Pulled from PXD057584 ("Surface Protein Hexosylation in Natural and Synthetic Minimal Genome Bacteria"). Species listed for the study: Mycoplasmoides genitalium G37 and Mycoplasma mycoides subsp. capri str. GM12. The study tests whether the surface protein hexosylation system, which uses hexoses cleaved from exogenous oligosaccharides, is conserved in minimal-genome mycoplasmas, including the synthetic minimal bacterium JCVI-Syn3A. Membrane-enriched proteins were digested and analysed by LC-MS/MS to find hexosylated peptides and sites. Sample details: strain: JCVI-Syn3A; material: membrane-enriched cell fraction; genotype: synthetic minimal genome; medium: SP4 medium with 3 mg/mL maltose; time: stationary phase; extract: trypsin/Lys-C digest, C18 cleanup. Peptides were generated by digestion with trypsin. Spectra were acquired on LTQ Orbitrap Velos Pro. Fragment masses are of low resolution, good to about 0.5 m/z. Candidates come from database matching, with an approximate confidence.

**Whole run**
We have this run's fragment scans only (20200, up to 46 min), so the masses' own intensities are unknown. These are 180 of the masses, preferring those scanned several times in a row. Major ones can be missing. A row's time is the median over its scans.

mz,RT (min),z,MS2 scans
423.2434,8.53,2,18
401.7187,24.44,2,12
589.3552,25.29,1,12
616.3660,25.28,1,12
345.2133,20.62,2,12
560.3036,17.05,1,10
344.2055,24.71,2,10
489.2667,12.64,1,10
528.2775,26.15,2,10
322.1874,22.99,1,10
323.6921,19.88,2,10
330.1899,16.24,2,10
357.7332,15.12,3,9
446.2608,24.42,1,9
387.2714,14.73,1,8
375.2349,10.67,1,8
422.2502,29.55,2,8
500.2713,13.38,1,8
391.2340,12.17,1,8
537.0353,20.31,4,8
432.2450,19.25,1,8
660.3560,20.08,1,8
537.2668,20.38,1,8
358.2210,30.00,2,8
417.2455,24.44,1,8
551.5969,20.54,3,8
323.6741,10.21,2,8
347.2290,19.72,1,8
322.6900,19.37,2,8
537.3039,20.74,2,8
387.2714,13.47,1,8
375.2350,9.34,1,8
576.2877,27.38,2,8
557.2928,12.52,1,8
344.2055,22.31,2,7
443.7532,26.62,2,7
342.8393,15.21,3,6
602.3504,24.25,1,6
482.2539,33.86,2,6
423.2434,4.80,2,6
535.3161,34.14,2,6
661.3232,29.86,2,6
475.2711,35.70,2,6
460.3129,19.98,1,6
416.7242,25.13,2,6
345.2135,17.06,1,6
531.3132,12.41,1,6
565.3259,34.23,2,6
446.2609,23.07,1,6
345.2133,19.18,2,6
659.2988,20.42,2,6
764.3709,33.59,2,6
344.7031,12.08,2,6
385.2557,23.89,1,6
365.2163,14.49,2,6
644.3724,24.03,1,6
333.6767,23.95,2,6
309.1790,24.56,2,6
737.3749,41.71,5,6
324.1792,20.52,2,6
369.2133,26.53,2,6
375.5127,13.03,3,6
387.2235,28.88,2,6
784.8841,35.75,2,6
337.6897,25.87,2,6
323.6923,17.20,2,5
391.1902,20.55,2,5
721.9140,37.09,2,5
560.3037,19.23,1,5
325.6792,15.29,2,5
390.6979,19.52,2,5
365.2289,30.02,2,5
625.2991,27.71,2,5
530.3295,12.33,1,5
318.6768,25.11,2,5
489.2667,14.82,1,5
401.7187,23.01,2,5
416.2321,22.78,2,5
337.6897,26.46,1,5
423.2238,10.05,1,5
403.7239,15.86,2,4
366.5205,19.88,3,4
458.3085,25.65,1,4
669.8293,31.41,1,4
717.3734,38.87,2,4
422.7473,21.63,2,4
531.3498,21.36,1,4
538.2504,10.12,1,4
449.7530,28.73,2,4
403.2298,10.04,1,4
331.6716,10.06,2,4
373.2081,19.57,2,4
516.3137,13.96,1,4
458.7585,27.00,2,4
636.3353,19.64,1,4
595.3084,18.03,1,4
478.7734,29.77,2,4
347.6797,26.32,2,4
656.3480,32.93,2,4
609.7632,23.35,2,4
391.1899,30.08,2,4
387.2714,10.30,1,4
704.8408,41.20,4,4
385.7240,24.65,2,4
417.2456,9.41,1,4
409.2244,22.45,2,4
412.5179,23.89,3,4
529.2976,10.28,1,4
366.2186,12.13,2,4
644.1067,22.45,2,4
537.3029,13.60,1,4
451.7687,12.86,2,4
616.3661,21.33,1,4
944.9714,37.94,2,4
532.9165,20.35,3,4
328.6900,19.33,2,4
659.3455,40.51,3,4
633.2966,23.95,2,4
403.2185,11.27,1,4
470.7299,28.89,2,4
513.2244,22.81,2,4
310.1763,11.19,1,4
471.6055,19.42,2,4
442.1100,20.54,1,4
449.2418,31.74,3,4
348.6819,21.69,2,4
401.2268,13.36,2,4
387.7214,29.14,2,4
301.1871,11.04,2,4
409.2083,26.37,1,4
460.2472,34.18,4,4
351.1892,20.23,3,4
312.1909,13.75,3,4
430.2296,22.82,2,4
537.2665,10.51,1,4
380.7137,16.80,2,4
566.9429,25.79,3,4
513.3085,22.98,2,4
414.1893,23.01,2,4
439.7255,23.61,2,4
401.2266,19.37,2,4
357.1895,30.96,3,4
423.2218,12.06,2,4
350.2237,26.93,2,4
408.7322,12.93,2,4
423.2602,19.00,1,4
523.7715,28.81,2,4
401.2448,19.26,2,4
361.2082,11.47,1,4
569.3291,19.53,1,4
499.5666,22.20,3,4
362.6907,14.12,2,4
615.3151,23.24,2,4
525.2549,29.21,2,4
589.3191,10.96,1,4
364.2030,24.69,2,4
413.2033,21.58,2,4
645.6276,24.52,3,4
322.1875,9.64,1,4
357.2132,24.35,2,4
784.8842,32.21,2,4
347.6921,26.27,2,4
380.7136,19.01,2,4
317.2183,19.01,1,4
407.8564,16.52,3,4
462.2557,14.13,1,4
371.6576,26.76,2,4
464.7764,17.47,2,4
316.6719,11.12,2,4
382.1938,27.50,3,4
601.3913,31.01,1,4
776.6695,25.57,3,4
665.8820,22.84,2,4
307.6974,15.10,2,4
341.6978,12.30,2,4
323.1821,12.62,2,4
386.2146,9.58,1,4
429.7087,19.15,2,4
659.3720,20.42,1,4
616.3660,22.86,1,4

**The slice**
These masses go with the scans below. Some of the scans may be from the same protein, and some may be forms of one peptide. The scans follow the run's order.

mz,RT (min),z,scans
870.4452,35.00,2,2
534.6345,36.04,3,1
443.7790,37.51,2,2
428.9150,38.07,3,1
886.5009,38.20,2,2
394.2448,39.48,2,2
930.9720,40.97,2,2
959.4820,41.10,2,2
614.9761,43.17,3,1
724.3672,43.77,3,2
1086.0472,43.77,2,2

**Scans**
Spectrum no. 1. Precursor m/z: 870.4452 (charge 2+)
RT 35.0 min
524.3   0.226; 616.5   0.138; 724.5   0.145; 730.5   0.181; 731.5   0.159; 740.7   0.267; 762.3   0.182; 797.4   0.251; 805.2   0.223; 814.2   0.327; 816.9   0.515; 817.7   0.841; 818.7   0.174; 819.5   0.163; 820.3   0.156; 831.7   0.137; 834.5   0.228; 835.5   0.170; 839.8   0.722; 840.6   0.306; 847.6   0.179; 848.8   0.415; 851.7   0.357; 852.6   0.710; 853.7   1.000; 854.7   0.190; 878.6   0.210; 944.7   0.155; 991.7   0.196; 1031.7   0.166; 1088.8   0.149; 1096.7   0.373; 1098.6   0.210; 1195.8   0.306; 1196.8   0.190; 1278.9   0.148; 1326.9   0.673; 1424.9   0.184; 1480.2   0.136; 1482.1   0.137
Candidate peptides: {"IFGNIVNDHNIEQAR": 0.90}
Fragment ions:
y5: 616.5
y6: 730.5
y9: 1096.7
y10: 1195.8
y14++: 814.2
y14-H2O++: 805.2
y13++ or b7-H2O: 740.7
y10 M+1: 1196.8

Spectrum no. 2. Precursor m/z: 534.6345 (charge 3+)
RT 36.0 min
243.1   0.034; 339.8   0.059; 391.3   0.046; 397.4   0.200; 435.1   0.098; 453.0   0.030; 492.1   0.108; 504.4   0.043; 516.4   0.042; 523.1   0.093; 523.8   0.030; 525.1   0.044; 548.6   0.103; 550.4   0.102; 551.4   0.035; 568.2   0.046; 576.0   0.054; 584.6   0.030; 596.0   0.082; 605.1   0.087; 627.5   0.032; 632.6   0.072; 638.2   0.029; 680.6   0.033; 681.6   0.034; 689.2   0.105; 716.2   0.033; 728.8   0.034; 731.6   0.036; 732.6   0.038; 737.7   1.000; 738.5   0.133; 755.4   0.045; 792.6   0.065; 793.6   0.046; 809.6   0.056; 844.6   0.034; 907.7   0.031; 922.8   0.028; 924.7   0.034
Candidate peptides: {"KPLEIVEDKDFLR": 0.99}
Fragment ions:
y3: 435.1
y4: 550.4
y6++: 397.4
y10++: 632.6
y11++: 689.2
y12++: 737.7
y12+++: 492.1
b6: 680.6
b7: 809.6
b8: 924.7
b10++: 584.6
y4 M+1: 551.4

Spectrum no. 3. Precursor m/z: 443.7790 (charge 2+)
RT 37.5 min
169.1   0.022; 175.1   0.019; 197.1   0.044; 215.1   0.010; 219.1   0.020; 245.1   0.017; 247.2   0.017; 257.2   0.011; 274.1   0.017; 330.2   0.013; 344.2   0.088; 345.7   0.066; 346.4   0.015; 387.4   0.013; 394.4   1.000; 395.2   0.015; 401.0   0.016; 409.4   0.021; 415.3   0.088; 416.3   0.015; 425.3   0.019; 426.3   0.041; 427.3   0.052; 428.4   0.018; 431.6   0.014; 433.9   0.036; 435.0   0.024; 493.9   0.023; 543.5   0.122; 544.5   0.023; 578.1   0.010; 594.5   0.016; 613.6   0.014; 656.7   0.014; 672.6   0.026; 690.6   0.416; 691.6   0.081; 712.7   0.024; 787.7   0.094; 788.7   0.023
Candidate peptides: {"VPFVGLVR": 0.99}
Fragment ions:
y5: 543.5
y6: 690.6
y6++: 345.7
y7: 787.7
y7++: 394.4
b2: 197.1
b3: 344.2
b7: 712.7
y4-NH3: 427.3
y6-H2O: 672.6
a2: 169.1
a4: 415.3
y4-NH3 M+1: 428.4
y5 M+1: 544.5
y6 M+1: 691.6
y7 M+1: 788.7

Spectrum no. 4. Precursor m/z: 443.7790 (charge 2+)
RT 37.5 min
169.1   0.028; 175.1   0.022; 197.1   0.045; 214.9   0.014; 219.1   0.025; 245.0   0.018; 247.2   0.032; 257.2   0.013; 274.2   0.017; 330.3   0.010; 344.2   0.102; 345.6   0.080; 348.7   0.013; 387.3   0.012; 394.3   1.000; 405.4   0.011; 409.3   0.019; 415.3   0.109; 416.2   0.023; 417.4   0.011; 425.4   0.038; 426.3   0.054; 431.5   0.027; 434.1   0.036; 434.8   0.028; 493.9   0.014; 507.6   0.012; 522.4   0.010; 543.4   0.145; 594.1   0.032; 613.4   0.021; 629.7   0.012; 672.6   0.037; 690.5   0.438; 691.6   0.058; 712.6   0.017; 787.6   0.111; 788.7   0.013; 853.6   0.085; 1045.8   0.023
Same precursor as scan 3 and at about the same time. The peaks in common include scan 3's b2, b3, y5, y6, y6++, y7 and y7++.
Candidate peptides: {"VPFVGLVR": 0.99}
Fragment ions:
y1: 175.1
y3: 387.3
y5: 543.4
y6: 690.5
y6++: 345.6
y7: 787.6
y7++: 394.3
b2: 197.1
b3: 344.2
b6: 613.4
b4-H2O: 425.4
a2: 169.1
a4: 415.3
parent-H2O++: 434.8
y6 M+1: 691.6
y7 M+1: 788.7

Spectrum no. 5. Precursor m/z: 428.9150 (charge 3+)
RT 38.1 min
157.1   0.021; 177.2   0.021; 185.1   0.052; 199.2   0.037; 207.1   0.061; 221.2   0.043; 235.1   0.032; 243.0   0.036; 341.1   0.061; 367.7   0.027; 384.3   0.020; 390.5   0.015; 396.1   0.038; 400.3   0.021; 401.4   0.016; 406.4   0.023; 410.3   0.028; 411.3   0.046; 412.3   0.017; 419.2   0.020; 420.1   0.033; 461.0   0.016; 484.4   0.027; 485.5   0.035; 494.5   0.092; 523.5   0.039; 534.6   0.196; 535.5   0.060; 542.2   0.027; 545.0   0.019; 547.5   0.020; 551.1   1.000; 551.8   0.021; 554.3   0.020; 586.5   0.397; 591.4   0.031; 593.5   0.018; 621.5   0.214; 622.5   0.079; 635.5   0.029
Candidate peptides: {"IAIEINHLSFK": 0.25}
Fragment ions:
y9++: 551.1
y10++: 586.5
b2: 185.1
a2: 157.1
y8++ or y4: 494.5

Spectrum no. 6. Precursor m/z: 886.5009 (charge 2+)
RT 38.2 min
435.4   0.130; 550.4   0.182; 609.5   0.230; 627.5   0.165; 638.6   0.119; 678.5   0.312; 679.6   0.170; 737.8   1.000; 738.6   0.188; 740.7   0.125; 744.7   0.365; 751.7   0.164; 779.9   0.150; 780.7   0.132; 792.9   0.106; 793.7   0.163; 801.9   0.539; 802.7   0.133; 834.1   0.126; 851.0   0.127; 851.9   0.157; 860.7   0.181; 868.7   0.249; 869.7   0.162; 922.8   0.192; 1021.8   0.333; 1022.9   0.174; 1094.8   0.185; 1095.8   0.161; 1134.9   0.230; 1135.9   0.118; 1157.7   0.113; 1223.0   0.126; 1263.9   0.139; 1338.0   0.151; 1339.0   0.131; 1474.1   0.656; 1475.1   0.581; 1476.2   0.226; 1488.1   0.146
Compared with scan 2, this peptide measures about 170.11 Da heavier. Recurring here: that scan's y3, y4 and y12++. Shifted by that mass: that scan's b8 to 1094.8 (b10 here).
Candidate peptides: {"VAKPLEIVEDKDFLR": 0.99}
Fragment ions:
y3: 435.4
y4: 550.4
y5: 678.5
y6: 793.7
y7: 922.8
y8: 1021.8
y9: 1134.9
y10: 1263.9
y12: 1474.1
y12++: 737.8
y13++: 801.9
b6: 638.6
b7: 751.7
b10: 1094.8
b11: 1223.0
b12: 1338.0
y5 M+1: 679.6
y8 M+1: 1022.9
b10 M+1: 1095.8
y9 M+1: 1135.9
b12 M+1: 1339.0
y12 M+1: 1475.1

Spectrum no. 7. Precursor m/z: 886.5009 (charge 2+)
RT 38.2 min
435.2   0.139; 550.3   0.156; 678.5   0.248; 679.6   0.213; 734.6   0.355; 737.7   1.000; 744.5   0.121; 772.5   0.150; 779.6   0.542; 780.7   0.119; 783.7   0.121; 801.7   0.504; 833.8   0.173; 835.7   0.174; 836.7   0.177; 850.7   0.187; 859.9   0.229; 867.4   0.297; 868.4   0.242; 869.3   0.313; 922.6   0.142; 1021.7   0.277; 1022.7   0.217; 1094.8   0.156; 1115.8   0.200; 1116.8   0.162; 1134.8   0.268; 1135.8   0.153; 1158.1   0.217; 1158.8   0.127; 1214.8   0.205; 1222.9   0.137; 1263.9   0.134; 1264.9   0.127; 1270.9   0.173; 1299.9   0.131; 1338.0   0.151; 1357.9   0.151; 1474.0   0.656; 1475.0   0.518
Same precursor as scan 6 and at about the same time. Recurring here: scan 6's y5, y7, y8, y9, y10, y12, y12++ and y13++.
Candidate peptides: {"VAKPLEIVEDKDFLR": 0.99}
Fragment ions:
y5: 678.5
y7: 922.6
y8: 1021.7
y9: 1134.8
y10: 1263.9
y12: 1474.0
y12++: 737.7
y13++: 801.7
b8: 850.7
b10: 1094.8
b11: 1222.9
b12: 1338.0
b7-NH3: 734.6
b8-NH3: 833.8
y8 M+1: 1022.7
y9 M+1: 1135.8
y10 M+1: 1264.9
y12 M+1: 1475.0

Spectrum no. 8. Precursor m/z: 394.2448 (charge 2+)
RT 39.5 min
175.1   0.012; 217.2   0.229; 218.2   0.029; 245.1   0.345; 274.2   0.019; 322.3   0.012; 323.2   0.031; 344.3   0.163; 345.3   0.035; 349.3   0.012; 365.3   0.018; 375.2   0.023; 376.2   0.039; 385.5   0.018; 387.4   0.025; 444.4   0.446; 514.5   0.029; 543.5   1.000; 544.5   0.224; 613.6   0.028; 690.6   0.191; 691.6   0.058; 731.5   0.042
Against scan 3, the neutral mass is about 99.07 Da lighter. The peaks in common include that scan's y5 and y6. Shifted by that mass: that scan's b3 to 245.1 (b2 here), b7 to 613.6 (b6 here).
Candidate peptides: {"PFVGLVR": 0.99}
Fragment ions:
y2: 274.2
y3: 387.4
y4: 444.4
y5: 543.5
y6: 690.6
b2: 245.1
b3: 344.3
b5: 514.5
b6: 613.6
a2: 217.2
y5 M+1: 544.5
y6 M+1: 691.6

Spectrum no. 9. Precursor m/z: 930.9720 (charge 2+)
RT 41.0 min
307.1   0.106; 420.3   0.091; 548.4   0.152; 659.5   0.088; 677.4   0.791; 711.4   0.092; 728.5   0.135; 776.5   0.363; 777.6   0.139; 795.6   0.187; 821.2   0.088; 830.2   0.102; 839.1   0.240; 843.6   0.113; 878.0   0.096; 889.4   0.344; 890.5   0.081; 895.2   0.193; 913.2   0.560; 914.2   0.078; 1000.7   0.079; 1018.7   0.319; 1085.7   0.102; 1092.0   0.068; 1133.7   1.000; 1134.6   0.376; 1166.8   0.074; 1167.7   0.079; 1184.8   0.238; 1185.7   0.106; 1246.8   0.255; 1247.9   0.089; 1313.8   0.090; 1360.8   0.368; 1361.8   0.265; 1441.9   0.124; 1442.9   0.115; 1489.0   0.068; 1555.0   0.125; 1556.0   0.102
Candidate peptides: {"IASTQNIDELVEQIC[Carbamidomethyl]K": 0.99}
Fragment ions:
y2: 307.1
y3: 420.3
y4: 548.4
y5: 677.4
y6: 776.5
y7: 889.4
y8: 1018.7
y9: 1133.7
y10: 1246.8
y11: 1360.8
y12: 1489.0
y13++: 795.6
y14++: 839.1
b7: 728.5
b8: 843.6
b10: 1085.7
b11: 1184.8
b12: 1313.8
b13: 1441.9
b14: 1555.0
y5-H2O: 659.5
y8-H2O: 1000.7
y14-H2O++: 830.2
b7-NH3: 711.4
b11-H2O: 1166.8
b11-NH3: 1167.7
y6 M+1: 777.6
y7 M+1: 890.5
y9 M+1: 1134.6
b11 M+1: 1185.7
y10 M+1: 1247.9
y11 M+1: 1361.8
b13 M+1: 1442.9
b14 M+1: 1556.0

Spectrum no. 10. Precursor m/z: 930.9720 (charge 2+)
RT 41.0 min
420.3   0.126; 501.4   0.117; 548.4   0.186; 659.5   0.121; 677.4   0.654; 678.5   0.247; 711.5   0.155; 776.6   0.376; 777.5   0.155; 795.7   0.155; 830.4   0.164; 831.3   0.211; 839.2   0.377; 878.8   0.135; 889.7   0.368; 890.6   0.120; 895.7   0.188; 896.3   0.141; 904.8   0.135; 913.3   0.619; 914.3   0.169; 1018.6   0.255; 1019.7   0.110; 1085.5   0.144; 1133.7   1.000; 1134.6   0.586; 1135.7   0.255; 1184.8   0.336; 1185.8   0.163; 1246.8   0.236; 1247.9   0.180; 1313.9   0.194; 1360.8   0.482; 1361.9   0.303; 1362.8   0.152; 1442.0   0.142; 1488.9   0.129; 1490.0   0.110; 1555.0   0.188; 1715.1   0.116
Same precursor as scan 9 and at about the same time. Recurring here: that scan's y7, y8, y9, y10, y11, y12, y13++ and y14++.
Candidate peptides: {"IASTQNIDELVEQIC[Carbamidomethyl]K": 0.99}
Fragment ions:
y3: 420.3
y4: 548.4
y5: 677.4
y6: 776.6
y7: 889.7
y8: 1018.6
y9: 1133.7
y10: 1246.8
y11: 1360.8
y12: 1488.9
y13++: 795.7
y14++: 839.2
b5: 501.4
b10: 1085.5
b11: 1184.8
b12: 1313.9
b14: 1555.0
b15: 1715.1
y5-H2O: 659.5
b7-NH3: 711.5
y5 M+1: 678.5
y6 M+1: 777.5
y7 M+1: 890.6
y8 M+1: 1019.7
y9 M+1: 1134.6
b11 M+1: 1185.8
y10 M+1: 1247.9
y11 M+1: 1361.9
y12 M+1: 1490.0

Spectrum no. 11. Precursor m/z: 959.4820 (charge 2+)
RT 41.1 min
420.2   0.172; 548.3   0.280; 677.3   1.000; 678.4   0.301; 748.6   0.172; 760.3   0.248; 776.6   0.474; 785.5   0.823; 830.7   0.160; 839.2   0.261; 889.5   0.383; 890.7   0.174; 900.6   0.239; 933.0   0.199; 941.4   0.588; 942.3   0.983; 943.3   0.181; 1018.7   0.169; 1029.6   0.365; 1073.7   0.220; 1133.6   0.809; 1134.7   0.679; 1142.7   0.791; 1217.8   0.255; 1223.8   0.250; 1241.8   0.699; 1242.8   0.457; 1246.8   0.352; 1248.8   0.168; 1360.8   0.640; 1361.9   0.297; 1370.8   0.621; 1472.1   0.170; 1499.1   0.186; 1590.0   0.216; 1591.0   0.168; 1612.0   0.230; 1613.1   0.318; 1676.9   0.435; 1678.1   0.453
Relative to scan 9, this peptide measures about 57.02 Da heavier. Recurring here: that scan's y5, y6, y7, y8, y9, y10, y11 and y14++. Shifted by that mass: scan 9's b7 to 785.5, b8 to 900.6, b10 to 1142.7, b11 to 1241.8, b12 to 1370.8.
Candidate peptides: {"[Carbamidomethyl]-IASTQNIDELVEQIC[Carbamidomethyl]K": 0.75}
Fragment ions:
y3: 420.2
y4: 548.3
y5: 677.3
y6: 776.6
y7: 889.5
y8: 1018.7
y9: 1133.6
y10: 1246.8
y11: 1360.8
y13: 1590.0
y14: 1676.9
y14++: 839.2
b7: 785.5
b8: 900.6
b9: 1029.6
b10: 1142.7
b11: 1241.8
b12: 1370.8
b14: 1612.0
b11-H2O: 1223.8
y5 M+1: 678.4
y7 M+1: 890.7
y9 M+1: 1134.7
b11 M+1: 1242.8
y11 M+1: 1361.9
y13 M+1: 1591.0
y14 M+1: 1678.1

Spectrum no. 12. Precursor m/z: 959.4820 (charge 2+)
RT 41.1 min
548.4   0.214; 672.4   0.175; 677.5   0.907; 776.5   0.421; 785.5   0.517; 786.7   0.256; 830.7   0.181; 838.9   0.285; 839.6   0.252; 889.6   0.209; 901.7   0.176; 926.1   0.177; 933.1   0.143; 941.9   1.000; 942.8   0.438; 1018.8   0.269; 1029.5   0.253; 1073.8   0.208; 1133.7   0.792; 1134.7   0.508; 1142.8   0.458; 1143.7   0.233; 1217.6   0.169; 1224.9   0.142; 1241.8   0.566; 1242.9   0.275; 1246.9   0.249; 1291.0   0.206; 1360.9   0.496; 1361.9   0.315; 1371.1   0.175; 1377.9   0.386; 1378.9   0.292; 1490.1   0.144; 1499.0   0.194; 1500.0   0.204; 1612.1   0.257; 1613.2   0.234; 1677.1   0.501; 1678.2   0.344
Relative to scan 9, this peptide measures about 57.02 Da heavier. The peaks in common include that scan's y4, y5, y6, y7, y8, y9, y10 and y11. Moved by the same mass: scan 9's b7 to 785.5, b10 to 1142.8, b11 to 1241.8, b12 to 1371.1, b13 to 1499.0.
Candidate peptides: {"[Carbamidomethyl]-IASTQNIDELVEQIC[Carbamidomethyl]K": 0.75}
Fragment ions:
y4: 548.4
y5: 677.5
y6: 776.5
y7: 889.6
y8: 1018.8
y9: 1133.7
y10: 1246.9
y11: 1360.9
y14: 1677.1
b6: 672.4
b7: 785.5
b9: 1029.5
b10: 1142.8
b11: 1241.8
b12: 1371.1
b13: 1499.0
b14: 1612.1
b11-NH3: 1224.9
b7 M+1: 786.7
y9 M+1: 1134.7
b10 M+1: 1143.7
b11 M+1: 1242.9
y11 M+1: 1361.9
b13 M+1: 1500.0
b14 M+1: 1613.2
y14 M+1: 1678.2

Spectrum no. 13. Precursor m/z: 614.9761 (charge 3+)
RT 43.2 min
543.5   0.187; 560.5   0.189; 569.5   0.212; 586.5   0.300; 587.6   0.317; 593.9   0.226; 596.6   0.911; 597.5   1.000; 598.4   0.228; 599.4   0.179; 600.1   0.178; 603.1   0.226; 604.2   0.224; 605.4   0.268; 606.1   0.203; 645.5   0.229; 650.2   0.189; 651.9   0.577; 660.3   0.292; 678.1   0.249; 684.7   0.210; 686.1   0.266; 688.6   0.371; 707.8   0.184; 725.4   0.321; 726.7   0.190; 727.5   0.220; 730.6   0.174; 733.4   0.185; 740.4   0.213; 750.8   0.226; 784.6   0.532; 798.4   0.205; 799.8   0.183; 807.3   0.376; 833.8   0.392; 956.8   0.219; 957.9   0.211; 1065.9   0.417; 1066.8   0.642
Candidate peptides: {"DDLEATITSLNNYFVK": 0.75}
Fragment ions:
y6: 784.6
y9++: 543.5
y10++: 600.1
y11++: 650.2
y12++: 686.1
y13++: 750.8
y14++: 807.3
b6: 645.5
b11++: 587.6
b14++: 799.8
b7-H2O: 740.4

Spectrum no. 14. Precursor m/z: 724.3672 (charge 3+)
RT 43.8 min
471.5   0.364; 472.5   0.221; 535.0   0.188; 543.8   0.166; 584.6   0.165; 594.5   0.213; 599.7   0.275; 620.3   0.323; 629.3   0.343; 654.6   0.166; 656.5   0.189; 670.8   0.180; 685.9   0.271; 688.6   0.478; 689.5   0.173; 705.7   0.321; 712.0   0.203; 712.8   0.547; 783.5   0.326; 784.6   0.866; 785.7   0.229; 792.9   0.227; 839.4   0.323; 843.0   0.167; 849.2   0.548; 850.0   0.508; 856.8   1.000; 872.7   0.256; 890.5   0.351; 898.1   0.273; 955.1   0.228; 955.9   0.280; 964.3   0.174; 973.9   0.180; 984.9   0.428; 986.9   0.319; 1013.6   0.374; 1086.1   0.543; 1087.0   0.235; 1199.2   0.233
Candidate peptides: {"ISQDDLEATITSLNNYFVK": 0.90}
Fragment ions:
y5: 670.8
y6: 784.6
y8: 984.9
y9: 1086.1
b8: 872.7
b9: 973.9
b11++: 594.5
b6-H2O: 654.6
y6 M+1: 785.7

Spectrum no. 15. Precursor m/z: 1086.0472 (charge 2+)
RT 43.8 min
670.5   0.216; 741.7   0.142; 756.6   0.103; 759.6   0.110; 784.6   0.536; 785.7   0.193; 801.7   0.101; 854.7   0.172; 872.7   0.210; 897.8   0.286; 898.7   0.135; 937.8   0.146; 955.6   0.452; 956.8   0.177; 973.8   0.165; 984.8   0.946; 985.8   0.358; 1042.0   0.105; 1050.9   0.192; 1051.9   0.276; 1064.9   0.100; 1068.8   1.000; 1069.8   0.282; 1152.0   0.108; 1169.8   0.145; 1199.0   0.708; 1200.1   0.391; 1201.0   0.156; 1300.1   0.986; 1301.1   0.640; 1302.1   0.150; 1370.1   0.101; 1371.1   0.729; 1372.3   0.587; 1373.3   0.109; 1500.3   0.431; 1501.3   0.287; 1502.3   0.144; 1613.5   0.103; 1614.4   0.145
The same neutral mass as scan 14, at another charge and at about the same time. Shared peaks include that scan's b8, b9, y5, y6 and y8.
Candidate peptides: {"ISQDDLEATITSLNNYFVK": 0.90}
Fragment ions:
y5: 670.5
y6: 784.6
y7: 897.8
y8: 984.8
y10: 1199.0
y11: 1300.1
y12: 1371.1
b7: 801.7
b8: 872.7
b9: 973.8
b8-H2O: 854.7
b9-H2O: 955.6
b11-H2O: 1169.8
b13-H2O: 1370.1
b10-H2O or y9-NH3: 1068.8
y6 M+1: 785.7
y7 M+1: 898.7
y8 M+1: 985.8
y10 M+1: 1200.1
y11 M+1: 1301.1
y12 M+1: 1372.3

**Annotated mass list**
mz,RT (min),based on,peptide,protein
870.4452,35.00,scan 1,IFGNIVNDHNIEQAR,ecfA1
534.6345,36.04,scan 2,KPLEIVEDKDFLR,ecfA1
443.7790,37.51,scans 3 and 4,VPFVGLVR,ecfA1
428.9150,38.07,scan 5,IAIEINHLSFK (only a guess),"ecfA1, if the peptide is right"
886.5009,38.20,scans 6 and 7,VAKPLEIVEDKDFLR,ecfA1
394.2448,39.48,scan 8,PFVGLVR,ecfA1
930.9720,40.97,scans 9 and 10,IASTQNIDELVEQIC[Carbamidomethyl]K,ecfA1
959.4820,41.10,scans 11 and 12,[Carbamidomethyl]-IASTQNIDELVEQIC[Carbamidomethyl]K (uncertain),"ecfA1, if the peptide is right"
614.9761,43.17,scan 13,DDLEATITSLNNYFVK (uncertain),"ecfA1, if the peptide is right"
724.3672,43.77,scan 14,ISQDDLEATITSLNNYFVK,ecfA1
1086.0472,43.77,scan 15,ISQDDLEATITSLNNYFVK,ecfA1

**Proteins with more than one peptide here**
- Scans 1, 2, 3, 4, 6, 7, 8, 9, 10, 14 and 15: 7 peptides of Energy-coupling factor transporter ATP-binding protein EcfA1 (ecfA1, Q6MSQ1, Mycoplasma mycoides). These scans cover residues 15-33, 200-214, 355-369, 375-382 and 392-407 of its 408 residues. Scans 5, 11, 12 and 13 may belong here too.